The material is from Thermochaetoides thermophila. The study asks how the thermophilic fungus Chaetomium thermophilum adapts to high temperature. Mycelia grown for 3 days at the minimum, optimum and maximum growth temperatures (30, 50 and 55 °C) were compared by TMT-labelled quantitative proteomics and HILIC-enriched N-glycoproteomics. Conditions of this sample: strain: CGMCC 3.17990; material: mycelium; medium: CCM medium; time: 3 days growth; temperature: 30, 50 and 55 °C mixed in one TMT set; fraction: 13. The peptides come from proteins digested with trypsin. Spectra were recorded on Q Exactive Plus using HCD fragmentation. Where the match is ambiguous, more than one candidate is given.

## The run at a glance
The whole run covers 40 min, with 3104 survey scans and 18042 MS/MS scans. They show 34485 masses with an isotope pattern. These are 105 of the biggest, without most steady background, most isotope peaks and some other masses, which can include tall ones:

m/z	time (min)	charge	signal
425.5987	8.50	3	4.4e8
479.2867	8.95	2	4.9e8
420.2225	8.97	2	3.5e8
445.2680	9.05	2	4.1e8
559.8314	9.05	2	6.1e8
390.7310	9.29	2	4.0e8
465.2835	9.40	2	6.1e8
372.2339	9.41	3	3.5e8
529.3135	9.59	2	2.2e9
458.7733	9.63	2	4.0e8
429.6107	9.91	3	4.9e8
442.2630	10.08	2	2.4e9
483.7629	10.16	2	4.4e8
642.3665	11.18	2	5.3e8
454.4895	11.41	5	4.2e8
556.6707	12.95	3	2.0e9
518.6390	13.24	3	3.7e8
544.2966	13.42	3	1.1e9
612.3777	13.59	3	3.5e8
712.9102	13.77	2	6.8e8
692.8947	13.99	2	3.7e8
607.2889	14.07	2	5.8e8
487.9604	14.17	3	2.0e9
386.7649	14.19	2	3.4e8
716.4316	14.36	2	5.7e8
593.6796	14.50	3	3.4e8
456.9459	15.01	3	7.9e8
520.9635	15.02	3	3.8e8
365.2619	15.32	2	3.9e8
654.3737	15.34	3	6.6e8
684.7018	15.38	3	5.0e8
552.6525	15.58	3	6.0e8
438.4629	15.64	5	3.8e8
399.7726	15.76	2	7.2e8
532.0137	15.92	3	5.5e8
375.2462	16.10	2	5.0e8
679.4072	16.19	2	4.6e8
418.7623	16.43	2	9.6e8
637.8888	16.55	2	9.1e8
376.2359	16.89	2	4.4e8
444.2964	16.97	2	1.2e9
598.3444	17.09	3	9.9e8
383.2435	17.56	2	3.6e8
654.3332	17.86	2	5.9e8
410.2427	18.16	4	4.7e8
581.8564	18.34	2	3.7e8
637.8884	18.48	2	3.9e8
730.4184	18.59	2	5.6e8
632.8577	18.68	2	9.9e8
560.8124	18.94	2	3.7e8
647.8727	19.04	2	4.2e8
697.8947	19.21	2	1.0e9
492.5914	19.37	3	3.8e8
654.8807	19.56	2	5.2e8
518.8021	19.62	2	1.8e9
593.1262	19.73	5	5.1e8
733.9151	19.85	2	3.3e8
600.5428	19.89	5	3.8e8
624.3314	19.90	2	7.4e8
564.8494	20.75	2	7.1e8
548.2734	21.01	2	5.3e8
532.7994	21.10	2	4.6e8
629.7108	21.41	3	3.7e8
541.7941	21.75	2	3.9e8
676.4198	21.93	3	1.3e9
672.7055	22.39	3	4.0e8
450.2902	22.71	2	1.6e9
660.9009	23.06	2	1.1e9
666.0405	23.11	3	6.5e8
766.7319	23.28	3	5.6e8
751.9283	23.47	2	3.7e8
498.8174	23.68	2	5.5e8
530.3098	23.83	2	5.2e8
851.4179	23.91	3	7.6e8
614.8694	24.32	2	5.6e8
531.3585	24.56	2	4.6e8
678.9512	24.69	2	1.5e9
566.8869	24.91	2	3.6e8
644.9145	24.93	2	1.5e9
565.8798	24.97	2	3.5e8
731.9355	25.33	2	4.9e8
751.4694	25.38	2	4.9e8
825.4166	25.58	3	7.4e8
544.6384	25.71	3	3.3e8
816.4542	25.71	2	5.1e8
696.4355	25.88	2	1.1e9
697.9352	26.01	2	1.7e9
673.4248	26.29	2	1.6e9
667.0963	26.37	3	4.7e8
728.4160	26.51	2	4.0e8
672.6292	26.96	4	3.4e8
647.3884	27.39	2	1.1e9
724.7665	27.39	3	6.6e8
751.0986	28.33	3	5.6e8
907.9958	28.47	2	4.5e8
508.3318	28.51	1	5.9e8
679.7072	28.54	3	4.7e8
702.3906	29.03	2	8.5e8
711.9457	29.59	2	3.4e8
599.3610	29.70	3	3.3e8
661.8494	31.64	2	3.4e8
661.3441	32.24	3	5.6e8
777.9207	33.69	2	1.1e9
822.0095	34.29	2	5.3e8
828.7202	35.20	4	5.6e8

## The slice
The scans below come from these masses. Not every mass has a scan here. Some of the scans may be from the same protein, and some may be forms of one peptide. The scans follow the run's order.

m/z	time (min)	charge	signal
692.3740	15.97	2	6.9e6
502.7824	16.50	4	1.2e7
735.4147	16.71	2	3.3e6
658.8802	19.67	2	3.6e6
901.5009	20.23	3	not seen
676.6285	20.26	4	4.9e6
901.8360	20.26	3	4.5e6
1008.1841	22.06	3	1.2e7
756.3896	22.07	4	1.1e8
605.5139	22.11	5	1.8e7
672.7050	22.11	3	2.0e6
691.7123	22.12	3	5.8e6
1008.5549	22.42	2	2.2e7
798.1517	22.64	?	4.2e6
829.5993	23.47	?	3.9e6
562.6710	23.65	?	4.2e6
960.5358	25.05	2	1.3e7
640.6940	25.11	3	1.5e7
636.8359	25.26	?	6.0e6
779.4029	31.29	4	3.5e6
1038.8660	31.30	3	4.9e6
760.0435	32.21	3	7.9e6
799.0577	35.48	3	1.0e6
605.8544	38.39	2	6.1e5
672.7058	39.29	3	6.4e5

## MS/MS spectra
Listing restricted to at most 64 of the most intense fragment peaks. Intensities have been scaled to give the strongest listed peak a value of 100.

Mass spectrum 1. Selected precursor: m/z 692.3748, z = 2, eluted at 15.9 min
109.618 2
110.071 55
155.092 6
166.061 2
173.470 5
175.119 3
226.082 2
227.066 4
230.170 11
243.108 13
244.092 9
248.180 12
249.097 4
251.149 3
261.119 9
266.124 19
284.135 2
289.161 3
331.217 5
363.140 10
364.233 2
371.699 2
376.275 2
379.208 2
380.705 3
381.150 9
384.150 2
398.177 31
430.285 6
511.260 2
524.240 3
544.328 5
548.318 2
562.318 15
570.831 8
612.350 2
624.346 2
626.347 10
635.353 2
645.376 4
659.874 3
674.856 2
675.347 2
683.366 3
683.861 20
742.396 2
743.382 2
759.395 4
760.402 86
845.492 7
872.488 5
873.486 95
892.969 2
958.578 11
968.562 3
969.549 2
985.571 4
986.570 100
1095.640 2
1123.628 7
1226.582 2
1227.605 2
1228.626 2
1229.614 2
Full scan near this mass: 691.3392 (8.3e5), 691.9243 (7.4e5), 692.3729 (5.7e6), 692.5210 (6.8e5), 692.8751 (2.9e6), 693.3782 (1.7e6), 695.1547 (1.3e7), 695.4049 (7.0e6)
Call: [+229.1629]-TVNTDLIHQN
ID confidence: 0.99
Runners-up: none
Protein: Probable alpha/beta-glucosidase agdC (CTHT_0050770, G0SD45, Chaetomium thermophilum)
Explained peaks: 110.07 -> Imm-H | 230.17 -> intact tag | 243.11 -> y2-H2O | 244.09 -> y2-NH3 | 251.15 -> int IH | 261.12 -> y2 | 266.12 -> int HQ | 331.22 -> b1 | 364.23 -> int LIH | 379.21 -> int IHQ | 381.15 -> y3-NH3 | 398.18 -> y3 | 430.29 -> b2 | 511.26 -> y4 | 544.33 -> b3 | 562.32 -> b8(2+) | 624.35 -> y5 | 626.35 -> b9(2+) | 645.38 -> b4 | 683.37 -> parent-H2O(2+) | 683.86 -> parent-NH3(2+) | 742.40 -> b5-H2O | 743.38 -> b5-NH3 | 760.40 -> b5 | 845.49 -> a6 | 873.49 -> b6 | 958.58 -> a7 | 968.56 -> b7-H2O | 969.55 -> b7-NH3 | 986.57 -> b7 | 1095.64 -> a8 | 1123.63 -> b8

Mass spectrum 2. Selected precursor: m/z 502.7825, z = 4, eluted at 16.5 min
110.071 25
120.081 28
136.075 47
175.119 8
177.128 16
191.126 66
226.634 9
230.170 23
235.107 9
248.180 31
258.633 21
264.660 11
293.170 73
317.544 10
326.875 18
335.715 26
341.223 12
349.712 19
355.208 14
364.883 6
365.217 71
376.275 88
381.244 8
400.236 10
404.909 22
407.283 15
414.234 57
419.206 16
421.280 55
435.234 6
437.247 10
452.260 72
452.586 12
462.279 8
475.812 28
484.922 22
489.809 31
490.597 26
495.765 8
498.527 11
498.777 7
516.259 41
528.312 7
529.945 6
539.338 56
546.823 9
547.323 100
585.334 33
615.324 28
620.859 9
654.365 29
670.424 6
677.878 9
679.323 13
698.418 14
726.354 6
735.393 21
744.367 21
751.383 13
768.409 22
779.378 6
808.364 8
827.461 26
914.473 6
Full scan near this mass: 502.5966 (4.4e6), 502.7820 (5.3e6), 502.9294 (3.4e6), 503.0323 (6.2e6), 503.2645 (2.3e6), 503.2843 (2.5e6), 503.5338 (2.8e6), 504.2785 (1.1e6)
Call: unknown

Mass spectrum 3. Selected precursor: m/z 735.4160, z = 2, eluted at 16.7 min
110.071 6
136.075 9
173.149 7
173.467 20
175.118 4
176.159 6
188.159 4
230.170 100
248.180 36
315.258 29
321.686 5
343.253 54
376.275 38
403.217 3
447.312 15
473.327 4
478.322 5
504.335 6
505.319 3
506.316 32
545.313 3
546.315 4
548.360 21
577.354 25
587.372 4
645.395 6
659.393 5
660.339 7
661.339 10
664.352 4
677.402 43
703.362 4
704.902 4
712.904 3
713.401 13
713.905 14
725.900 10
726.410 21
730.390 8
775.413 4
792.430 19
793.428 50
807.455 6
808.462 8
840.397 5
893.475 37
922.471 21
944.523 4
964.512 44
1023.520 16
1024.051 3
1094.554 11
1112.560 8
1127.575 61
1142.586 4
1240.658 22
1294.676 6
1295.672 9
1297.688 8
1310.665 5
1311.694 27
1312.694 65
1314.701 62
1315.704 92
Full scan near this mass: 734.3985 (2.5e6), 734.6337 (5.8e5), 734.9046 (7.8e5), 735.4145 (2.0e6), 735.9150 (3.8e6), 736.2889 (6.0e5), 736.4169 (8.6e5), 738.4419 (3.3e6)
Call: [+229.1629]-LYATDETAK[+229.1629]
ID confidence: 0.99
Runners-up: none
Protein: ethanolamine-phosphate cytidylyltransferase (CTHT_0063050, G0SEA4, Chaetomium thermophilum)
Explained peaks: 136.08 -> Imm-Y | 230.17 -> intact tag | 315.26 -> a1 | 343.25 -> b1 | 376.28 -> y1 | 447.31 -> y2 | 478.32 -> a2 | 506.32 -> b2 | 548.36 -> y3 | 577.35 -> b3 | 659.39 -> y4-H2O | 677.40 -> y4 | 726.41 -> parent-H2O(2+) | 775.41 -> b5-H2O | 792.43 -> y5 | 793.43 -> b5 | 893.48 -> y6 | 922.47 -> b6 | 964.51 -> y7 | 1023.52 -> b7 | 1094.55 -> b8 | 1127.58 -> y8
Likely also present: [+229.1629]-SLDDYGPGGK[+229.1629] [z=2] - 545.31 -> b3 | 587.37 -> y4 | 660.34 -> b4 | 807.46 -> y6

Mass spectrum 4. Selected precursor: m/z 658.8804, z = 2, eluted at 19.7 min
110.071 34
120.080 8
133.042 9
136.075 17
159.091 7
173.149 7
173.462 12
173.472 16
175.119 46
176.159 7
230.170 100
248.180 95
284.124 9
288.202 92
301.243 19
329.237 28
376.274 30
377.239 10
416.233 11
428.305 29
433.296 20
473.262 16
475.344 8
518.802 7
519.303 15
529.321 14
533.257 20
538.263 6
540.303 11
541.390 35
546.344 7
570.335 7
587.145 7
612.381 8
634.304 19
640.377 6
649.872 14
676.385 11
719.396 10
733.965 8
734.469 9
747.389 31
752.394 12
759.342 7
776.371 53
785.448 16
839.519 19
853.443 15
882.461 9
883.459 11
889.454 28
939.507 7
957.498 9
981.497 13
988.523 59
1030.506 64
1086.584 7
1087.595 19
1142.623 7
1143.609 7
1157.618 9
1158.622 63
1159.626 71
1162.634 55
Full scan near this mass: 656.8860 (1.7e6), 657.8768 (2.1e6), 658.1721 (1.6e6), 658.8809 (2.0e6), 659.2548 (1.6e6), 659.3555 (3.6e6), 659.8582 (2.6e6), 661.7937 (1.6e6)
Call: [+229.1629]-VVLPSNMATR
ID confidence: 0.99
Runners-up: none
Protein: Cholestenol delta-isomerase-like protein (CTHT_0065670, G0SGA9, Chaetomium thermophilum)
Explained peaks: 175.12 -> y1 | 230.17 -> intact tag | 301.24 -> a1 | 329.24 -> b1 | 428.31 -> b2 | 541.39 -> b3 | 649.87 -> parent-H2O(2+) | 759.34 -> y7-NH3 | 776.37 -> y7 | 839.52 -> b6 | 889.45 -> y8 | 988.52 -> y9

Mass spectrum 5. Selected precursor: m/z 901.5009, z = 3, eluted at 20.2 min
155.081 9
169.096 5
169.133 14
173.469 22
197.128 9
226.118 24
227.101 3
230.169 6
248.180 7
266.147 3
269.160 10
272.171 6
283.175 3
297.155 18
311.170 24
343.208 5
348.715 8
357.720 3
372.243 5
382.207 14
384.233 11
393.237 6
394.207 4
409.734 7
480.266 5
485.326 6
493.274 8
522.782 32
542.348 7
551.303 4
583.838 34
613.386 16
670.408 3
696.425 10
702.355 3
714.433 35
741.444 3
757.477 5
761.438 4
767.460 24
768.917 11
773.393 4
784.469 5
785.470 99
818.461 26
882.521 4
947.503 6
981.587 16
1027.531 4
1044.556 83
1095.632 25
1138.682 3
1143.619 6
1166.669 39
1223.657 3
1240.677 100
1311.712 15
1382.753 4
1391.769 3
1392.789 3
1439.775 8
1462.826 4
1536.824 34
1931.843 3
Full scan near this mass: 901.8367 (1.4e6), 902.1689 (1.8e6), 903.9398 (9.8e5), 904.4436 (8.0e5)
Call: [+229.1629]-AALGATAPVNAPGAAPVPEGPLAHAPR
ID confidence: 0.99
Runners-up: none
Protein: Mitochondrial ATPase complex subunit ATP10 (CTHT_0009620, G0S0D4, Chaetomium thermophilum)
Explained peaks: 155.08 -> int PG | 169.10 -> int AP | 169.13 -> int PV-CO | 197.13 -> int PV | 226.12 -> int APG | 227.10 -> int PE | 230.17 -> intact tag | 272.17 -> y2 | 297.16 -> int APGA | 311.17 -> int PVN | 343.21 -> y3 | 372.24 -> b2 | 382.21 -> int APVN | 394.21 -> int PGAAP | 409.73 -> y8(2+) | 480.27 -> y4 | 485.33 -> b3 | 493.27 -> int PGAAPV | 522.78 -> y10(2+) | 542.35 -> b4 | 551.30 -> y5 | 613.39 -> b5 | 696.43 -> b6-H2O | 714.43 -> b6 | 757.48 -> a7 | 761.44 -> y7 | 767.46 -> b7-H2O | 768.92 -> y16(2+) | 785.47 -> b7 | 818.46 -> y8 | 882.52 -> b8 | 947.50 -> y9 | 981.59 -> b9 | 1027.53 -> y10-NH3 | 1044.56 -> y10 | 1095.63 -> b10 | 1138.68 -> a11 | 1143.62 -> y11 | 1166.67 -> b11 | 1223.66 -> y12-NH3 | 1240.68 -> y12 | 1311.71 -> y13 | 1382.75 -> y14 | 1391.77 -> b14 | 1439.78 -> y15 | 1462.83 -> b15 | 1536.82 -> y16

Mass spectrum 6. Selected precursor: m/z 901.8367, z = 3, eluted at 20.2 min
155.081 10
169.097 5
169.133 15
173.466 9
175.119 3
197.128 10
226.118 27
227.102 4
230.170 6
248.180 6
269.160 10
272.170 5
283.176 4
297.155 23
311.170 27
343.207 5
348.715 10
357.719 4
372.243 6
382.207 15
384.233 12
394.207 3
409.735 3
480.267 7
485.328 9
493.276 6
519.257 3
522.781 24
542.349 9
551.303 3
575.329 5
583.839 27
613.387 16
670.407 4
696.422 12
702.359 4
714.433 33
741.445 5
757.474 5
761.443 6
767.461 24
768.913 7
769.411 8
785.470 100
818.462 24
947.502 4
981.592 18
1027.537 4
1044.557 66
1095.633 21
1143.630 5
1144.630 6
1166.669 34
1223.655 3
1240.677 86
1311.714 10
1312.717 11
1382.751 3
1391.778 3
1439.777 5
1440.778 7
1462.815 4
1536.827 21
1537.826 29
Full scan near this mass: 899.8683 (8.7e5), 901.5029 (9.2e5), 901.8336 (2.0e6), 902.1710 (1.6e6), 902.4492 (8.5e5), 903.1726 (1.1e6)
Call: [+229.1629]-AALGATAPVNAPGAAPVPEGPLAHAPR picked at isotope +1
ID confidence: 0.99
Runners-up: none
Protein: Mitochondrial ATPase complex subunit ATP10 (CTHT_0009620, G0S0D4, Chaetomium thermophilum)
Explained peaks: 155.08 -> int PG | 169.10 -> int AP | 169.13 -> int PV-CO | 175.12 -> y1 | 197.13 -> int PV | 226.12 -> int APG | 227.10 -> int PE | 230.17 -> intact tag | 272.17 -> y2 | 297.16 -> int APGA | 311.17 -> int PVN | 343.21 -> y3 | 372.24 -> b2 | 382.21 -> int APVN | 394.21 -> int PGAAP | 409.74 -> y8(2+) | 480.27 -> y4 | 485.33 -> b3 | 493.28 -> int PGAAPV | 522.78 -> y10(2+) | 542.35 -> b4 | 551.30 -> y5 | 613.39 -> b5 | 696.42 -> b6-H2O | 714.43 -> b6 | 757.47 -> a7 | 761.44 -> y7 | 767.46 -> b7-H2O | 768.91 -> y16(2+) | 769.41 -> y16(2+) iso1 | 785.47 -> b7 | 818.46 -> y8 | 947.50 -> y9 | 981.59 -> b9 | 1027.54 -> y10-NH3 | 1044.56 -> y10 | 1095.63 -> b10 | 1143.63 -> y11 | 1144.63 -> y11 iso1 | 1166.67 -> b11 | 1223.66 -> y12-NH3 | 1240.68 -> y12 | 1311.71 -> y13 | 1312.72 -> y13 iso1 | 1382.75 -> y14 | 1391.78 -> b14 | 1439.78 -> y15 | 1440.78 -> y15 iso1 | 1462.82 -> b15 | 1536.83 -> y16 | 1537.83 -> y16 iso1

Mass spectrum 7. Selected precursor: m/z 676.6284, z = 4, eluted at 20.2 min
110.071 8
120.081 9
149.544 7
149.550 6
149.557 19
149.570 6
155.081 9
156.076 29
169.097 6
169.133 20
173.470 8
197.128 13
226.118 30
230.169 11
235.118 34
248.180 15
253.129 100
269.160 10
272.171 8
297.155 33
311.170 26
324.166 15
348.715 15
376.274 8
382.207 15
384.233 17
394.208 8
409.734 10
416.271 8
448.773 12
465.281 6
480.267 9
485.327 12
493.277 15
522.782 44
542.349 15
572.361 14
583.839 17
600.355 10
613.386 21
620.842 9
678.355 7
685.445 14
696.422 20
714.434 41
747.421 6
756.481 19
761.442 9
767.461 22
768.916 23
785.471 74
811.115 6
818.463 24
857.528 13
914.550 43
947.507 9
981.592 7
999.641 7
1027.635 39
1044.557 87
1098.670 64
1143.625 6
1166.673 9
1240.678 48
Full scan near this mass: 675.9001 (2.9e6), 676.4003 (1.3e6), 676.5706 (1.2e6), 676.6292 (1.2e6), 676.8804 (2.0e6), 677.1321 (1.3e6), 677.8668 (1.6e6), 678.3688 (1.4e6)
Call: [+229.1629]-AALGATAPVNAPGAAPVPEGPLAHAPR picked at isotope +1
ID confidence: 0.99
Runners-up: none
Protein: Mitochondrial ATPase complex subunit ATP10 (CTHT_0009620, G0S0D4, Chaetomium thermophilum)
Explained peaks: 110.07 -> Imm-H | 226.12 -> int APG | 230.17 -> intact tag | 272.17 -> y2 | 297.16 -> int APGA | 311.17 -> int PVN | 382.21 -> int APVN | 394.21 -> int PGAAP | 409.73 -> y8(2+) | 480.27 -> y4 | 485.33 -> b3 | 493.28 -> int PGAAPV | 522.78 -> y10(2+) | 542.35 -> b4 | 613.39 -> b5 | 620.84 -> y12(2+) | 696.42 -> b6-H2O | 714.43 -> b6 | 761.44 -> y7 | 767.46 -> b7-H2O | 768.92 -> y16(2+) | 785.47 -> b7 | 818.46 -> y8 | 947.51 -> y9 | 981.59 -> b9 | 1044.56 -> y10 | 1143.63 -> y11 | 1166.67 -> b11 | 1240.68 -> y12

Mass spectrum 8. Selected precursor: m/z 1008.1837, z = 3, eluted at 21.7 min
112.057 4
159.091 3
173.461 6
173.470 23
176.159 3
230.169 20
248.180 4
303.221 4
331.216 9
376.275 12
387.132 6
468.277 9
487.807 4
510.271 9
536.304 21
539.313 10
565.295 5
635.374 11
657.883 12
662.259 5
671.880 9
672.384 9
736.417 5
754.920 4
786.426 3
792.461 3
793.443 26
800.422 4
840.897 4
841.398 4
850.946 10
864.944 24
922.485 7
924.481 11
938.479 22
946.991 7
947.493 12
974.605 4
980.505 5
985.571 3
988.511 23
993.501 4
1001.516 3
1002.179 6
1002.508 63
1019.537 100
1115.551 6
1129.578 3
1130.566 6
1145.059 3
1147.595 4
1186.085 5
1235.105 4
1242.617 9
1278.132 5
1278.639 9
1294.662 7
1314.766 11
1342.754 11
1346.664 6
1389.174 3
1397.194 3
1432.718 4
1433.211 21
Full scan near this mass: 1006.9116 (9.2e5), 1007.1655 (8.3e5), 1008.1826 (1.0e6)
Call: [+229.1629]-THAPRPLPGWPC[+57.0215]EFQPEGTVC[+57.0215]K[+229.1629]
ID confidence: 0.99
Runners-up: none
Protein: Probable alpha/beta-glucosidase agdC (CTHT_0050770, G0SD45, Chaetomium thermophilum)
Explained peaks: 159.09 -> Imm-W | 230.17 -> intact tag | 303.22 -> a1 | 331.22 -> b1 | 376.28 -> y1 | 387.13 -> int PC[+57.0215]E | 468.28 -> b2 | 510.27 -> y7(2+) | 536.30 -> y2 | 539.31 -> b3 | 565.30 -> y8-H2O(2+) | 635.37 -> y3 | 662.26 -> int PC[+57.0215]EFQ | 671.88 -> b10(2+) | 672.38 -> b10(2+) iso1 | 736.42 -> y4 | 792.46 -> b5 | 793.44 -> y5 | 800.42 -> b12(2+) | 840.90 -> y12(2+) | 841.40 -> y12(2+) iso1 | 864.94 -> b13(2+) | 922.49 -> y6 | 938.48 -> b14(2+) | 985.57 -> b7-NH3 | 993.50 -> b15-H2O(2+) | 1001.52 -> y7-H2O | 1002.18 -> parent-H2O(3+) | 1002.51 -> b15(2+) | 1019.54 -> y7 | 1115.55 -> b17(2+) | 1129.58 -> y8-H2O | 1130.57 -> y8-NH3 | 1147.60 -> y8 | 1186.09 -> b19-NH3(2+) | 1235.11 -> b20-H2O(2+) | 1242.62 -> y19(2+) | 1278.13 -> y20(2+) | 1278.64 -> y20(2+) iso1 | 1294.66 -> y9 | 1314.77 -> a10 | 1342.75 -> b10 | 1346.66 -> y21(2+)

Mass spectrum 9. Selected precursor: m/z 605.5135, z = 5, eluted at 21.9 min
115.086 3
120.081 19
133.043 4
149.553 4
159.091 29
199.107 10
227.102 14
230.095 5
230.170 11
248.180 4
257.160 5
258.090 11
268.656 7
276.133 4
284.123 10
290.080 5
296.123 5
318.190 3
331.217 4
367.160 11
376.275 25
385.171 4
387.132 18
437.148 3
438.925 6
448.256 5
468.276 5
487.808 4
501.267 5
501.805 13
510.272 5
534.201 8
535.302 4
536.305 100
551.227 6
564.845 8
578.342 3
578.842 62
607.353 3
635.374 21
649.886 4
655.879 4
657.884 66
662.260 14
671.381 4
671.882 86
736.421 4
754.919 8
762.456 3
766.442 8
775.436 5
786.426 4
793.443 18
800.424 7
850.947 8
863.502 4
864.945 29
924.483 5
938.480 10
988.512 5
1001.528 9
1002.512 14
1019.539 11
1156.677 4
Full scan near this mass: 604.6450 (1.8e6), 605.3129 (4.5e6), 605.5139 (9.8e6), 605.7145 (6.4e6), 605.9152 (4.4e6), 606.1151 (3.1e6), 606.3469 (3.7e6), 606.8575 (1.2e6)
Call: [+229.1629]-THAPRPLPGWPC[+57.0215]EFQPEGTVC[+57.0215]K[+229.1629] picked at isotope +1
ID confidence: 0.99
Runners-up: none
Protein: Probable alpha/beta-glucosidase agdC (CTHT_0050770, G0SD45, Chaetomium thermophilum)
Explained peaks: 120.08 -> Imm-F | 133.04 -> Imm-C(cam) | 159.09 -> Imm-W | 199.11 -> int PE-CO | 227.10 -> int PE | 230.10 -> int PC[+57.0215]-CO | 230.17 -> intact tag | 258.09 -> int PC[+57.0215] | 268.66 -> y2(2+) | 276.13 -> int FQ | 284.12 -> int PEG | 290.08 -> int C[+57.0215]E | 318.19 -> y3(2+) | 331.22 -> b1 | 376.28 -> y1 | 385.17 -> int PEGT | 387.13 -> int PC[+57.0215]E | 437.15 -> int C[+57.0215]EF | 448.26 -> b10(3+) | 468.28 -> b2 | 501.27 -> y7-H2O(2+) | 501.81 -> b7(2+) | 510.27 -> y7(2+) | 534.20 -> int PC[+57.0215]EF | 536.31 -> y2 | 578.84 -> b9(2+) | 635.37 -> y3 | 662.26 -> int PC[+57.0215]EFQ | 671.88 -> b10(2+) | 736.42 -> y4 | 775.44 -> b5-NH3 | 793.44 -> y5 | 800.42 -> b12(2+) | 864.95 -> b13(2+) | 938.48 -> b14(2+) | 1001.53 -> y7-H2O | 1002.51 -> b15(2+) | 1019.54 -> y7 | 1156.68 -> b9

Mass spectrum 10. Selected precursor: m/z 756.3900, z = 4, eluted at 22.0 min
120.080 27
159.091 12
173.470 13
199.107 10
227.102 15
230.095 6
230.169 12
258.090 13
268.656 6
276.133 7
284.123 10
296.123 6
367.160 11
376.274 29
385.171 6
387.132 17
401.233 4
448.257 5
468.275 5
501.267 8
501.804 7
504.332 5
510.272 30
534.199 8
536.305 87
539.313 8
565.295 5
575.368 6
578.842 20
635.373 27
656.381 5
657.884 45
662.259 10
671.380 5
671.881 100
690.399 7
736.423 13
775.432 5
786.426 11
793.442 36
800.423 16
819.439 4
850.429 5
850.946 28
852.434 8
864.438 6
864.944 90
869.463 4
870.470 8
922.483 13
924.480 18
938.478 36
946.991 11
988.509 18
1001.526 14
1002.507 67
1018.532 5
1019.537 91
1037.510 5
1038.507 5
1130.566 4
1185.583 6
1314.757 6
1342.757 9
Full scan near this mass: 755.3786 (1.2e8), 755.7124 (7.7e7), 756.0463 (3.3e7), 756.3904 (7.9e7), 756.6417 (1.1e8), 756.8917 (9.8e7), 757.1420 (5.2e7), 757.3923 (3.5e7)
The same neutral mass as scan 8, at another charge and at about the same time. The peaks in common include scan 8's y1, y2, y3, y4, y5, y6, y7 and y7(2+).
Call: [+229.1629]-THAPRPLPGWPC[+57.0215]EFQPEGTVC[+57.0215]K[+229.1629]
ID confidence: 0.99
Runners-up: none
Protein: Probable alpha/beta-glucosidase agdC (CTHT_0050770, G0SD45, Chaetomium thermophilum)
Explained peaks: 120.08 -> Imm-F | 159.09 -> Imm-W | 199.11 -> int PE-CO | 227.10 -> int PE | 230.10 -> int PC[+57.0215]-CO | 230.17 -> intact tag | 258.09 -> int PC[+57.0215] | 268.66 -> y2(2+) | 276.13 -> int FQ | 284.12 -> int PEG | 376.27 -> y1 | 385.17 -> int PEGT | 387.13 -> int PC[+57.0215]E | 448.26 -> b10(3+) | 468.28 -> b2 | 501.27 -> y7-H2O(2+) | 501.80 -> b7(2+) | 510.27 -> y7(2+) | 534.20 -> int PC[+57.0215]EF | 536.31 -> y2 | 539.31 -> b3 | 565.30 -> y8-H2O(2+) | 578.84 -> b9(2+) | 635.37 -> y3 | 662.26 -> int PC[+57.0215]EFQ | 671.88 -> b10(2+) | 736.42 -> y4 | 793.44 -> y5 | 800.42 -> b12(2+) | 852.43 -> y20(3+) | 864.94 -> b13(2+) | 922.48 -> y6 | 938.48 -> b14(2+) | 1001.53 -> y7-H2O | 1002.51 -> b15(2+) | 1019.54 -> y7 | 1130.57 -> y8-NH3 | 1185.58 -> b19-H2O(2+) | 1314.76 -> a10 | 1342.76 -> b10

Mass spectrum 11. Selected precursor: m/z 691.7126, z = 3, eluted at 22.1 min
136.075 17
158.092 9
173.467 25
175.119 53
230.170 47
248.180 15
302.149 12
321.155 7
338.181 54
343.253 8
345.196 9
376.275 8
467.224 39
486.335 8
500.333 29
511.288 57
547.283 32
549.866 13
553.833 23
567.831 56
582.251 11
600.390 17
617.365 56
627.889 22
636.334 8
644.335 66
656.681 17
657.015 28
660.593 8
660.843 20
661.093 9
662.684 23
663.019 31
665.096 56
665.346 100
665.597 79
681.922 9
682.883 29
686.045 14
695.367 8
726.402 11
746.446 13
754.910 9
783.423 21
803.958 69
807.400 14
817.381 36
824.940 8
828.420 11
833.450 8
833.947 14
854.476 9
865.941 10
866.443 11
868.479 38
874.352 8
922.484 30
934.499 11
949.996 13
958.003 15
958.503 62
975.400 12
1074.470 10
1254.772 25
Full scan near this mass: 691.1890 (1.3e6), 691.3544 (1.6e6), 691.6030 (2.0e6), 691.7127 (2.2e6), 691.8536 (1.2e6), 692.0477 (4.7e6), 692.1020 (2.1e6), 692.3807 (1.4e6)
Call: [+229.1629]-LK[+229.1629]LE[+57.0215]VTYEDEYR
ID confidence: 0.75
Runners-up: something else, probability 0.25
Protein: Probable alpha/beta-glucosidase agdC (CTHT_0050770, G0SD45, Chaetomium thermophilum), if the peptide is right
Explained peaks: 136.08 -> Imm-Y | 158.09 -> y1-NH3 | 175.12 -> y1 | 230.17 -> intact tag | 321.16 -> y2-NH3 | 338.18 -> y2 | 343.25 -> b1 | 467.22 -> y3 | 500.33 -> b4(2+) | 549.87 -> b5(2+) | 582.25 -> y4 | 600.39 -> b6(2+) | 681.92 -> b7(2+) | 746.45 -> b8(2+) | 803.96 -> b9(2+) | 865.94 -> y11(2+) | 866.44 -> y11(2+) iso1 | 868.48 -> b10(2+) | 874.35 -> y6 | 975.40 -> y7 | 1074.47 -> y8

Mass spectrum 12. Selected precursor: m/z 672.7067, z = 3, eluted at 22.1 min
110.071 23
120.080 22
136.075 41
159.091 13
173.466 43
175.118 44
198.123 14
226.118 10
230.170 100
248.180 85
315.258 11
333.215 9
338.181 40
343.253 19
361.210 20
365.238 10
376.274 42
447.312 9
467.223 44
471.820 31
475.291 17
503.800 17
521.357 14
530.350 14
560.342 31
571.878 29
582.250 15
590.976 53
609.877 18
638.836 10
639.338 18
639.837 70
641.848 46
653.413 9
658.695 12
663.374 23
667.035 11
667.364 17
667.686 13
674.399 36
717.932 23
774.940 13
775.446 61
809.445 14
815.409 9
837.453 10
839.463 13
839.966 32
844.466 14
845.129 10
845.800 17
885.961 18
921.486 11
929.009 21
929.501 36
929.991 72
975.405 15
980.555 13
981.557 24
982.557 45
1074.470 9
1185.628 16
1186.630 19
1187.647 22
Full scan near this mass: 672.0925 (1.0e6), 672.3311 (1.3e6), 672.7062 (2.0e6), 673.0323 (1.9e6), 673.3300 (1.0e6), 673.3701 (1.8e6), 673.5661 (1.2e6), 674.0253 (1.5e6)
Call: [+229.1629]-LK[+229.1629]LEVTYEDEYR
ID confidence: 0.99
Runners-up: none
Protein: Probable alpha/beta-glucosidase agdC (CTHT_0050770, G0SD45, Chaetomium thermophilum)
Explained peaks: 136.08 -> Imm-Y | 175.12 -> y1 | 230.17 -> intact tag | 315.26 -> a1 | 338.18 -> y2 | 343.25 -> b1 | 467.22 -> y3 | 471.82 -> b4(2+) | 521.36 -> b5(2+) | 571.88 -> b6(2+) | 582.25 -> y4 | 653.41 -> b7(2+) | 667.04 -> parent-NH3(3+) | 667.36 -> parent-NH3(3+) iso1 | 717.93 -> b8(2+) | 775.45 -> b9(2+) | 839.97 -> b10(2+) | 975.41 -> y7 | 1074.47 -> y8

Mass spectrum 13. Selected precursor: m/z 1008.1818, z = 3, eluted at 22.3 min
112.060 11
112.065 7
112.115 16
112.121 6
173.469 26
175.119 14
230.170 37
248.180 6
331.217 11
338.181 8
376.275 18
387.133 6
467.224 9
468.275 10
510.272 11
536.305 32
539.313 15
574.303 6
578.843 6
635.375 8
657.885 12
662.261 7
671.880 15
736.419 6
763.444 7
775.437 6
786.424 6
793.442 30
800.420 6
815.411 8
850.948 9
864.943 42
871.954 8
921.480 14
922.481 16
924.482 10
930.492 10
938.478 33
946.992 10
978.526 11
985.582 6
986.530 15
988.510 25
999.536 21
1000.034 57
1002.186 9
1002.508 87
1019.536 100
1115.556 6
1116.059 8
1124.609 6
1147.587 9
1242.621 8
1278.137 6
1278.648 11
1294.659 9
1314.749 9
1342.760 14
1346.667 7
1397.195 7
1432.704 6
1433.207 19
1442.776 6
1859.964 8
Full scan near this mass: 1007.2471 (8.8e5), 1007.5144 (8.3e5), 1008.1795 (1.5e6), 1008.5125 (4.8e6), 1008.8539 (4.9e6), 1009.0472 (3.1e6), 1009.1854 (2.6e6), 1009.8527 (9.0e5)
The same precursor as scan 8. Shared peaks include scan 8's y6, y7, y7(2+), y8, y9, y19(2+), y20(2+) and y21(2+).
Call: [+229.1629]-THAPRPLPGWPC[+57.0215]EFQPEGTVC[+57.0215]K[+229.1629]
ID confidence: 0.99
Runners-up: none
Protein: Probable alpha/beta-glucosidase agdC (CTHT_0050770, G0SD45, Chaetomium thermophilum)
Explained peaks: 230.17 -> intact tag | 331.22 -> b1 | 376.28 -> y1 | 387.13 -> int PC[+57.0215]E | 468.28 -> b2 | 510.27 -> y7(2+) | 536.31 -> y2 | 539.31 -> b3 | 574.30 -> y8(2+) | 578.84 -> b9(2+) | 635.38 -> y3 | 662.26 -> int PC[+57.0215]EFQ | 671.88 -> b10(2+) | 736.42 -> y4 | 775.44 -> b5-NH3 | 793.44 -> y5 | 800.42 -> b12(2+) | 864.94 -> b13(2+) | 922.48 -> y6 | 938.48 -> b14(2+) | 985.58 -> b7-NH3 | 1002.19 -> parent-H2O(3+) | 1002.51 -> b15(2+) | 1019.54 -> y7 | 1115.56 -> b17(2+) | 1116.06 -> b17(2+) iso1 | 1147.59 -> y8 | 1242.62 -> y19(2+) | 1278.14 -> y20(2+) | 1278.65 -> y20(2+) iso1 | 1294.66 -> y9 | 1342.76 -> b10 | 1346.67 -> y21(2+)

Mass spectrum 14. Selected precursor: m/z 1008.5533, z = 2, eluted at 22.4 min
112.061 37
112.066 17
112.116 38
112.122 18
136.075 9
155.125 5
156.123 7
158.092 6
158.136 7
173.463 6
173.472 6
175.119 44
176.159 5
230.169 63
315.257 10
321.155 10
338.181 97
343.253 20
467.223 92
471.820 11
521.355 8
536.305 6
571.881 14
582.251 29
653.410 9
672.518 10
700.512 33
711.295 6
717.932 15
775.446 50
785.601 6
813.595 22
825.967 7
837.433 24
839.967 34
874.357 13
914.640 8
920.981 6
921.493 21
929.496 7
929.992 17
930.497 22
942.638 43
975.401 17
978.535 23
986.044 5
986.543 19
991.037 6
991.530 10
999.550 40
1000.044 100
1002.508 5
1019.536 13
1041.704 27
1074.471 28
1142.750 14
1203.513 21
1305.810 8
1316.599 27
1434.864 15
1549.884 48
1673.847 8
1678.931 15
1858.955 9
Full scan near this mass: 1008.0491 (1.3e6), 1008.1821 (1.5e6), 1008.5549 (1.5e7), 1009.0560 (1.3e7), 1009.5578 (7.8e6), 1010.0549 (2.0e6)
Same neutral mass as scan 12, at another charge and at about the same time. The peaks in common include that scan's b9(2+), b10(2+), y1, y2, y3, y4, y7 and y8.
Call: [+229.1629]-LK[+229.1629]LEVTYEDEYR
ID confidence: 0.99
Runners-up: none
Protein: Probable alpha/beta-glucosidase agdC (CTHT_0050770, G0SD45, Chaetomium thermophilum)
Explained peaks: 136.08 -> Imm-Y | 158.09 -> y1-NH3 | 175.12 -> y1 | 230.17 -> intact tag | 315.26 -> a1 | 321.16 -> y2-NH3 | 338.18 -> y2 | 343.25 -> b1 | 467.22 -> y3 | 571.88 -> b6(2+) | 582.25 -> y4 | 653.41 -> b7(2+) | 672.52 -> a2 | 700.51 -> b2 | 711.30 -> y5 | 717.93 -> b8(2+) | 775.45 -> b9(2+) | 785.60 -> a3 | 813.60 -> b3 | 837.43 -> y11(2+) | 839.97 -> b10(2+) | 874.36 -> y6 | 914.64 -> a4 | 921.49 -> b11(2+) | 942.64 -> b4 | 975.40 -> y7 | 999.55 -> parent-H2O(2+) | 1000.04 -> parent-NH3(2+) | 1041.70 -> b5 | 1074.47 -> y8 | 1142.75 -> b6 | 1203.51 -> y9 | 1305.81 -> b7 | 1316.60 -> y10 | 1434.86 -> b8 | 1549.88 -> b9 | 1673.85 -> y11 | 1678.93 -> b10

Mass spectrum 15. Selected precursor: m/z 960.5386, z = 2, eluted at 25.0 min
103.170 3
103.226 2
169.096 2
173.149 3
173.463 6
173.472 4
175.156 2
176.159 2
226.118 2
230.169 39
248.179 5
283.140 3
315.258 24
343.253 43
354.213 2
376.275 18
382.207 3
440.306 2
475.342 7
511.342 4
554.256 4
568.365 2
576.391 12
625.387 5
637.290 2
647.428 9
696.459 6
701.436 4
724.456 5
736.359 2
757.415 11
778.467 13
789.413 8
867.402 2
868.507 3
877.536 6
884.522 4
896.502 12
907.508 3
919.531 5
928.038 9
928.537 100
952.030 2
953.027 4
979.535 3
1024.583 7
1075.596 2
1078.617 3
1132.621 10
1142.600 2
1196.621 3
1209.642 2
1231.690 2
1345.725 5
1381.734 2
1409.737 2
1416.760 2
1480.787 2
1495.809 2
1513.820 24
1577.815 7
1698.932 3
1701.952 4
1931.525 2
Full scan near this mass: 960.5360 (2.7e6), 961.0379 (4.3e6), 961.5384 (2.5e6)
Call: [+229.1629]-LPAGGVGDM[+15.9949]VMATVK[+229.1629]
ID confidence: 0.99
Runners-up: none
Protein: 60S ribosomal protein l23-like protein (CTHT_0074440, G0SI44, Chaetomium thermophilum)
Explained peaks: 226.12 -> int PAG | 230.17 -> intact tag | 283.14 -> int PAGG | 315.26 -> a1 | 343.25 -> b1 | 376.28 -> y1 | 382.21 -> int PAGGV | 440.31 -> b2 | 475.34 -> y2 | 511.34 -> b3 | 568.37 -> b4 | 576.39 -> y3 | 625.39 -> b5 | 647.43 -> y4 | 696.46 -> a6 | 724.46 -> b6 | 757.42 -> y14-CH4SO(2+) | 778.47 -> y5 | 789.41 -> y14(2+) | 868.51 -> a8 | 877.54 -> y6 | 896.50 -> b8 | 928.54 -> parent-CH4SO(2+) | 952.03 -> parent-NH3(2+) | 979.54 -> b9-CH4SO | 1075.60 -> y8-CH4SO | 1132.62 -> y9-CH4SO | 1142.60 -> b10 | 1196.62 -> y9 | 1209.64 -> b11-CH4SO | 1231.69 -> y10-CH4SO | 1345.73 -> y12-CH4SO | 1381.73 -> b13-CH4SO | 1409.74 -> y12 | 1416.76 -> y13-CH4SO | 1513.82 -> y14-CH4SO | 1577.82 -> y14

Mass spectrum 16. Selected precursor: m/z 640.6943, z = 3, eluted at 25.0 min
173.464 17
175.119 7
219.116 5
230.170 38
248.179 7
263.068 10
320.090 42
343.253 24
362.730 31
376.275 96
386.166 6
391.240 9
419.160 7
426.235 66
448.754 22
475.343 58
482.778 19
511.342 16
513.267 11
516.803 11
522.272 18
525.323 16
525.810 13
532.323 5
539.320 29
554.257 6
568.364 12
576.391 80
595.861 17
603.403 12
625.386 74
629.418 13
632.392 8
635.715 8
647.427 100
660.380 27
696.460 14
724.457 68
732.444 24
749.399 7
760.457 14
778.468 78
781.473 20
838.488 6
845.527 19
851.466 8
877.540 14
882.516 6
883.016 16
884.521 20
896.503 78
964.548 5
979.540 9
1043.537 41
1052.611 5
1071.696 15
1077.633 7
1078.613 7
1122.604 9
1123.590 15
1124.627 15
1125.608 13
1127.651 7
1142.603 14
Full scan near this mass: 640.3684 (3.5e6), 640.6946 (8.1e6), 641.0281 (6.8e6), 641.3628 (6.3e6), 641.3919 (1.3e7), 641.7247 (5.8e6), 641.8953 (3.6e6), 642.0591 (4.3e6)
Same neutral mass as scan 15, in a different charge state and at about the same time. The peaks in common include scan 15's b8, b10, y1, y2, y3, y4, y5 and y6.
Call: [+229.1629]-LPAGGVGDM[+15.9949]VMATVK[+229.1629]
ID confidence: 0.99
Runners-up: none
Protein: 60S ribosomal protein l23-like protein (CTHT_0074440, G0SI44, Chaetomium thermophilum)
Explained peaks: 230.17 -> intact tag | 263.07 -> int DM[+15.9949] | 320.09 -> int GDM[+15.9949] | 343.25 -> b1 | 376.28 -> y1 | 419.16 -> int VGDM[+15.9949] | 475.34 -> y2 | 511.34 -> b3 | 568.36 -> b4 | 576.39 -> y3 | 625.39 -> b5 | 629.42 -> y4-H2O | 647.43 -> y4 | 696.46 -> a6 | 724.46 -> b6 | 760.46 -> y5-H2O | 778.47 -> y5 | 781.47 -> b7 | 877.54 -> y6 | 896.50 -> b8 | 979.54 -> b9-CH4SO | 1043.54 -> b9 | 1078.61 -> b10-CH4SO | 1142.60 -> b10

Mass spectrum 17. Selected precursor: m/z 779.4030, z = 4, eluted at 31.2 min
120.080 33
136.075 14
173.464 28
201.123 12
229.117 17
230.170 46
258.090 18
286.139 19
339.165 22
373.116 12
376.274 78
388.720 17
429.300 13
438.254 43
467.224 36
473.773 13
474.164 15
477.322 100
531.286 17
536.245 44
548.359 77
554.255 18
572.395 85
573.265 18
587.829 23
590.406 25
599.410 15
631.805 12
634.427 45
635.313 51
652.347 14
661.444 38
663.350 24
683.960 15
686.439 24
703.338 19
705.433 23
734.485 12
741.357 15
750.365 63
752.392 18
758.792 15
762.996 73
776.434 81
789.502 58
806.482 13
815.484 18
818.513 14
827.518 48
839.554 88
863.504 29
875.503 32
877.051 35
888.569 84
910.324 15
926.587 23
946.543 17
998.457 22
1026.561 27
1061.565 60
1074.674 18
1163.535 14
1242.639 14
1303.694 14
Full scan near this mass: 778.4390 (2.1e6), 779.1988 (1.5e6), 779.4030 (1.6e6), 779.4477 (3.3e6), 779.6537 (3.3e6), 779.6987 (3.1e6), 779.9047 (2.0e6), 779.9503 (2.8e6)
Call: [+229.1629]-STSTGLVADLELAGAPC[+57.0215]N[+0.9840]TYGTDITK[+229.1629]
ID confidence: 0.95
Runners-up: none
Protein: Probable alpha/beta-glucosidase agdC (CTHT_0050770, G0SD45, Chaetomium thermophilum)
Explained peaks: 136.08 -> Imm-Y | 230.17 -> intact tag | 286.14 -> int VAD | 373.12 -> int PC[+57.0215]N[+0.9840] | 376.27 -> y1 | 474.16 -> int PC[+57.0215]N[+0.9840]T | 477.32 -> y2 | 572.40 -> y3-H2O | 590.41 -> y3 | 663.35 -> b5 | 705.43 -> y4 | 741.36 -> y11-H2O(2+) | 750.37 -> y11(2+) | 776.43 -> b6 | 806.48 -> y5 | 863.50 -> y6 | 875.50 -> b7 | 946.54 -> b8 | 1026.56 -> y7 | 1061.57 -> b9 | 1242.64 -> y9 | 1303.69 -> b11

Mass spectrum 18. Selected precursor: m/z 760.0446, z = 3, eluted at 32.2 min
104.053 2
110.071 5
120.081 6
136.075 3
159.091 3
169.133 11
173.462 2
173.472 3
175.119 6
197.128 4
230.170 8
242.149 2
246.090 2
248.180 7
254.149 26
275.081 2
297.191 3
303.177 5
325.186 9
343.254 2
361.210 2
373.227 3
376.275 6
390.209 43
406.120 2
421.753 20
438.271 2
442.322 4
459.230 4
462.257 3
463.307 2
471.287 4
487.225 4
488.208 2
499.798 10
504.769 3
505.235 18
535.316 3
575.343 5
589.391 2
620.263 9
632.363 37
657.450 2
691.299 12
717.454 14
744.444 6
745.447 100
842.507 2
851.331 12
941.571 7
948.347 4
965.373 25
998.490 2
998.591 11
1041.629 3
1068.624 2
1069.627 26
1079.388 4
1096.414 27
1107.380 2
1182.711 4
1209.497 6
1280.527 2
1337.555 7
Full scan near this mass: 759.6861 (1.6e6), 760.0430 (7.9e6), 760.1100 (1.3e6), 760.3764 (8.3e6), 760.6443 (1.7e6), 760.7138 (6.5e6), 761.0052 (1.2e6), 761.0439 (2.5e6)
Call: [+229.1629]-MTLGLPVGAIMNC[+57.0215]ADN[+0.9840]SGAR
ID confidence: 0.99
Runners-up: none
Protein: 60S ribosomal protein l23-like protein (CTHT_0074440, G0SI44, Chaetomium thermophilum)
Explained peaks: 104.05 -> Imm-M | 169.13 -> int PV-CO | 175.12 -> y1 | 197.13 -> int PV | 230.17 -> intact tag | 242.15 -> int GAI | 246.09 -> int MN | 254.15 -> int PVG | 275.08 -> int NC[+57.0215] | 303.18 -> y3 | 325.19 -> int PVGA | 361.21 -> b1 | 390.21 -> y4 | 406.12 -> int MNC[+57.0215] | 438.27 -> int PVGAI | 462.26 -> b2 | 487.23 -> y5-H2O | 488.21 -> y5-NH3 | 505.24 -> y5 | 575.34 -> b3 | 620.26 -> y6 | 632.36 -> b4 | 691.30 -> y7 | 717.45 -> a5 | 745.45 -> b5 | 842.51 -> b6 | 851.33 -> y8 | 941.57 -> b7 | 948.35 -> y9-NH3 | 965.37 -> y9 | 998.59 -> b8 | 1041.63 -> a9 | 1069.63 -> b9 | 1079.39 -> y10-NH3 | 1096.41 -> y10 | 1182.71 -> b10 | 1209.50 -> y11 | 1280.53 -> y12 | 1337.56 -> y13

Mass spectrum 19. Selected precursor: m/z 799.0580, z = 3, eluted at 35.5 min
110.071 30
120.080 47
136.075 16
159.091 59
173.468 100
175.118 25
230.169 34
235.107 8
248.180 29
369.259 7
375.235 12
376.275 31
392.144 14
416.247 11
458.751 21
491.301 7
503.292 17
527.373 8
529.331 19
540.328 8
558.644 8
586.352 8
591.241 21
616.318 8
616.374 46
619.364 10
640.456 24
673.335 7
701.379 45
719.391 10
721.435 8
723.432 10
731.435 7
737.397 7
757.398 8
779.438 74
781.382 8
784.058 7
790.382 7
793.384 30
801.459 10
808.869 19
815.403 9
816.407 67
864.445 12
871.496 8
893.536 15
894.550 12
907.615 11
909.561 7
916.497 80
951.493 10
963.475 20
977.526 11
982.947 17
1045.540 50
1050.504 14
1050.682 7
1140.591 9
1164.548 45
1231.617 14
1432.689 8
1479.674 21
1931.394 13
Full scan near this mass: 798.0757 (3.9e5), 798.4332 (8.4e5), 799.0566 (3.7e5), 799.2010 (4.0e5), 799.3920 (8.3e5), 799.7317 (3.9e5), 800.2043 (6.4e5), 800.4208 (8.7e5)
Call: [+229.1629]-WLGDN[+0.9840]FSNWEHYLQSIR
ID confidence: 0.99
Runners-up: none
Protein: Probable alpha/beta-glucosidase agdC (CTHT_0050770, G0SD45, Chaetomium thermophilum)
Explained peaks: 110.07 -> Imm-H | 120.08 -> Imm-F | 136.08 -> Imm-Y | 159.09 -> Imm-W | 175.12 -> y1 | 230.17 -> intact tag | 235.11 -> int FS | 375.24 -> y3 | 416.25 -> b1 | 458.75 -> y7(2+) | 503.29 -> y4 | 529.33 -> b2 | 586.35 -> b3 | 616.32 -> y9(2+) | 616.37 -> y5 | 673.34 -> y10(2+) | 701.38 -> b4 | 779.44 -> y6 | 781.38 -> y12-H2O(2+) | 790.38 -> y12(2+) | 793.38 -> parent-NH3(3+) | 808.87 -> b11(2+) | 816.41 -> b5 | 916.50 -> y7 | 963.48 -> b6 | 1045.54 -> y8 | 1050.50 -> b7 | 1164.55 -> b8 | 1231.62 -> y9 | 1432.69 -> y11 | 1479.67 -> b10

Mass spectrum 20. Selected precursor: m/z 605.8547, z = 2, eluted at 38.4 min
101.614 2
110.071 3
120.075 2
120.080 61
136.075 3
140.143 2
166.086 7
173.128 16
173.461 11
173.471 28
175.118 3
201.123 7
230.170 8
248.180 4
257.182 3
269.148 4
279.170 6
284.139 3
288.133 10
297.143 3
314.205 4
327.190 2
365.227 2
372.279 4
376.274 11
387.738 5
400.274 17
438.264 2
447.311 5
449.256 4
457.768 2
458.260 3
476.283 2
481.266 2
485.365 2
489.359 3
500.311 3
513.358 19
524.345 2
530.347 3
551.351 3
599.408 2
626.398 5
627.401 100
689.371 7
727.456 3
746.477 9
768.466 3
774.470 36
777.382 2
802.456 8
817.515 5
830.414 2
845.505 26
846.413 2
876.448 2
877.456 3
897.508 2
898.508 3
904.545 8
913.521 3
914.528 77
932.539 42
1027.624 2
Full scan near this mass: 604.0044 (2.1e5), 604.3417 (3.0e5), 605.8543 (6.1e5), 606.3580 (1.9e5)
Call: [+229.1629]-GILNFASIF
ID confidence: 0.99
Runners-up: none
Protein: Probable alpha/beta-glucosidase agdC (CTHT_0050770, G0SD45, Chaetomium thermophilum)
Explained peaks: 120.08 -> Imm-F | 166.09 -> y1 | 173.13 -> int SI-CO | 201.12 -> int SI | 230.17 -> intact tag | 279.17 -> y2 | 372.28 -> a2 | 400.27 -> b2 | 485.37 -> a3 | 513.36 -> b3 | 599.41 -> a4 | 627.40 -> b4 | 746.48 -> a5 | 774.47 -> b5 | 817.52 -> a6 | 845.51 -> b6 | 904.55 -> a7 | 914.53 -> b7-H2O | 932.54 -> b7

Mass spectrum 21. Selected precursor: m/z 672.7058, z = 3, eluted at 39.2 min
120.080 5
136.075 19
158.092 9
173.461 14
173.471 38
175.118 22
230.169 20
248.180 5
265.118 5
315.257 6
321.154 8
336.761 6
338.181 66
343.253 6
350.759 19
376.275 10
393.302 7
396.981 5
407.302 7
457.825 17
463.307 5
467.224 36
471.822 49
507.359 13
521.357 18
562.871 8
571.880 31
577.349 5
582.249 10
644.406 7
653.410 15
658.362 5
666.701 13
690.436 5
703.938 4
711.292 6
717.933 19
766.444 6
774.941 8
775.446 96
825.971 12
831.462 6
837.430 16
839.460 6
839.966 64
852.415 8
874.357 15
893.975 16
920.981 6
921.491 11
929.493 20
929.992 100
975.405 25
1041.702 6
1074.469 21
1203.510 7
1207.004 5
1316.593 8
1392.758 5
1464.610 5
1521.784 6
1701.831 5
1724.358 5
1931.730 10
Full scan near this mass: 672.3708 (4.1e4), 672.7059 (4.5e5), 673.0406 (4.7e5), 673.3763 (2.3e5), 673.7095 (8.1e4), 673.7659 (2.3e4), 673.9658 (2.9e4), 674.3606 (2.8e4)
The same precursor as scan 12, but 17 min later. Shared peaks include that scan's b9(2+), b10(2+), y1, y2, y3, y4, y7 and y8.
Call: [+229.1629]-LK[+229.1629]LEVTYEDEYR
ID confidence: 0.99
Runners-up: none
Protein: Probable alpha/beta-glucosidase agdC (CTHT_0050770, G0SD45, Chaetomium thermophilum)
Explained peaks: 136.08 -> Imm-Y | 158.09 -> y1-NH3 | 175.12 -> y1 | 230.17 -> intact tag | 265.12 -> int TY | 315.26 -> a1 | 321.15 -> y2-NH3 | 338.18 -> y2 | 343.25 -> b1 | 350.76 -> b2(2+) | 407.30 -> b3(2+) | 463.31 -> b4-NH3(2+) | 467.22 -> y3 | 471.82 -> b4(2+) | 521.36 -> b5(2+) | 562.87 -> b6-H2O(2+) | 571.88 -> b6(2+) | 582.25 -> y4 | 644.41 -> b7-H2O(2+) | 653.41 -> b7(2+) | 666.70 -> parent-H2O(3+) | 711.29 -> y5 | 717.93 -> b8(2+) | 766.44 -> b9-H2O(2+) | 775.45 -> b9(2+) | 837.43 -> y11(2+) | 839.97 -> b10(2+) | 874.36 -> y6 | 921.49 -> b11(2+) | 975.41 -> y7 | 1041.70 -> b5 | 1074.47 -> y8 | 1203.51 -> y9 | 1316.59 -> y10

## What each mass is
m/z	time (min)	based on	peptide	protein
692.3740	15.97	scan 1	[+229.1629]-TVNTDLIHQN	Probable alpha/beta-glucosidase agdC (G0SD45)
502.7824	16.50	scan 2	unlabelled	-
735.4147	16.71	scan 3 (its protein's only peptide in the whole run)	[+229.1629]-LYATDETAK[+229.1629]	ethanolamine-phosphate cytidylyltransferase (G0SEA4) (rests on one peptide)
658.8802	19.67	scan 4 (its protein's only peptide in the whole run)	[+229.1629]-VVLPSNMATR	Cholestenol delta-isomerase-like protein (G0SGA9) (rests on one peptide)
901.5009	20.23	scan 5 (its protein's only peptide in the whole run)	[+229.1629]-AALGATAPVNAPGAAPVPEGPLAHAPR	Mitochondrial ATPase complex subunit ATP10 (G0S0D4) (rests on one peptide)
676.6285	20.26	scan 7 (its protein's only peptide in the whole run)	[+229.1629]-AALGATAPVNAPGAAPVPEGPLAHAPR picked at isotope +1	Mitochondrial ATPase complex subunit ATP10 (G0S0D4) (rests on one peptide)
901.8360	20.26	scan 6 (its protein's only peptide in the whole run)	[+229.1629]-AALGATAPVNAPGAAPVPEGPLAHAPR picked at isotope +1	Mitochondrial ATPase complex subunit ATP10 (G0S0D4) (rests on one peptide)
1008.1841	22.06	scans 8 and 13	[+229.1629]-THAPRPLPGWPC[+57.0215]EFQPEGTVC[+57.0215]K[+229.1629]	Probable alpha/beta-glucosidase agdC (G0SD45)
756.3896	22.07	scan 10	[+229.1629]-THAPRPLPGWPC[+57.0215]EFQPEGTVC[+57.0215]K[+229.1629]	Probable alpha/beta-glucosidase agdC (G0SD45)
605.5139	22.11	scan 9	[+229.1629]-THAPRPLPGWPC[+57.0215]EFQPEGTVC[+57.0215]K[+229.1629] picked at isotope +1	Probable alpha/beta-glucosidase agdC (G0SD45)
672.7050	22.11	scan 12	[+229.1629]-LK[+229.1629]LEVTYEDEYR	Probable alpha/beta-glucosidase agdC (G0SD45)
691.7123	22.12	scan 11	[+229.1629]-LK[+229.1629]LE[+57.0215]VTYEDEYR (uncertain)	Probable alpha/beta-glucosidase agdC (G0SD45), if the peptide is right
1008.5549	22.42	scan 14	[+229.1629]-LK[+229.1629]LEVTYEDEYR	Probable alpha/beta-glucosidase agdC (G0SD45)
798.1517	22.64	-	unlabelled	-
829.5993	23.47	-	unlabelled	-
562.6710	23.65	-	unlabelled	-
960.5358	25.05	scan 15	[+229.1629]-LPAGGVGDM[+15.9949]VMATVK[+229.1629]	60S ribosomal protein l23-like protein (G0SI44)
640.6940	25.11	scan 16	[+229.1629]-LPAGGVGDM[+15.9949]VMATVK[+229.1629]	60S ribosomal protein l23-like protein (G0SI44)
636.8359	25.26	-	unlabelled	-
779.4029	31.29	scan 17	[+229.1629]-STSTGLVADLELAGAPC[+57.0215]N[+0.9840]TYGTDITK[+229.1629]	Probable alpha/beta-glucosidase agdC (G0SD45)
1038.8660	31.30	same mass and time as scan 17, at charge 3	[+229.1629]-STSTGLVADLELAGAPC[+57.0215]N[+0.9840]TYGTDITK[+229.1629]	Probable alpha/beta-glucosidase agdC (G0SD45)
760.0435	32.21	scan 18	[+229.1629]-MTLGLPVGAIMNC[+57.0215]ADN[+0.9840]SGAR	60S ribosomal protein l23-like protein (G0SI44)
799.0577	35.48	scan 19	[+229.1629]-WLGDN[+0.9840]FSNWEHYLQSIR	Probable alpha/beta-glucosidase agdC (G0SD45)
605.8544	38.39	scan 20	[+229.1629]-GILNFASIF	Probable alpha/beta-glucosidase agdC (G0SD45)
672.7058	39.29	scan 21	[+229.1629]-LK[+229.1629]LEVTYEDEYR	Probable alpha/beta-glucosidase agdC (G0SD45)

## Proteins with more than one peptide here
- Scans 1, 8, 9, 10, 12, 13, 14, 17, 19, 20 and 21: 6 peptides of Probable alpha/beta-glucosidase agdC (CTHT_0050770, G0SD45, Chaetomium thermophilum). These scans cover residues 50-87, 468-489, 558-567 and 617-642 of its 926 residues. Scan 11 may belong here too.
- Scans 15, 16 and 18: 2 peptides of 60S ribosomal protein l23-like protein (CTHT_0074440, G0SI44, Chaetomium thermophilum). These scans cover residues 15-34 and 51-65 of its 139 residues.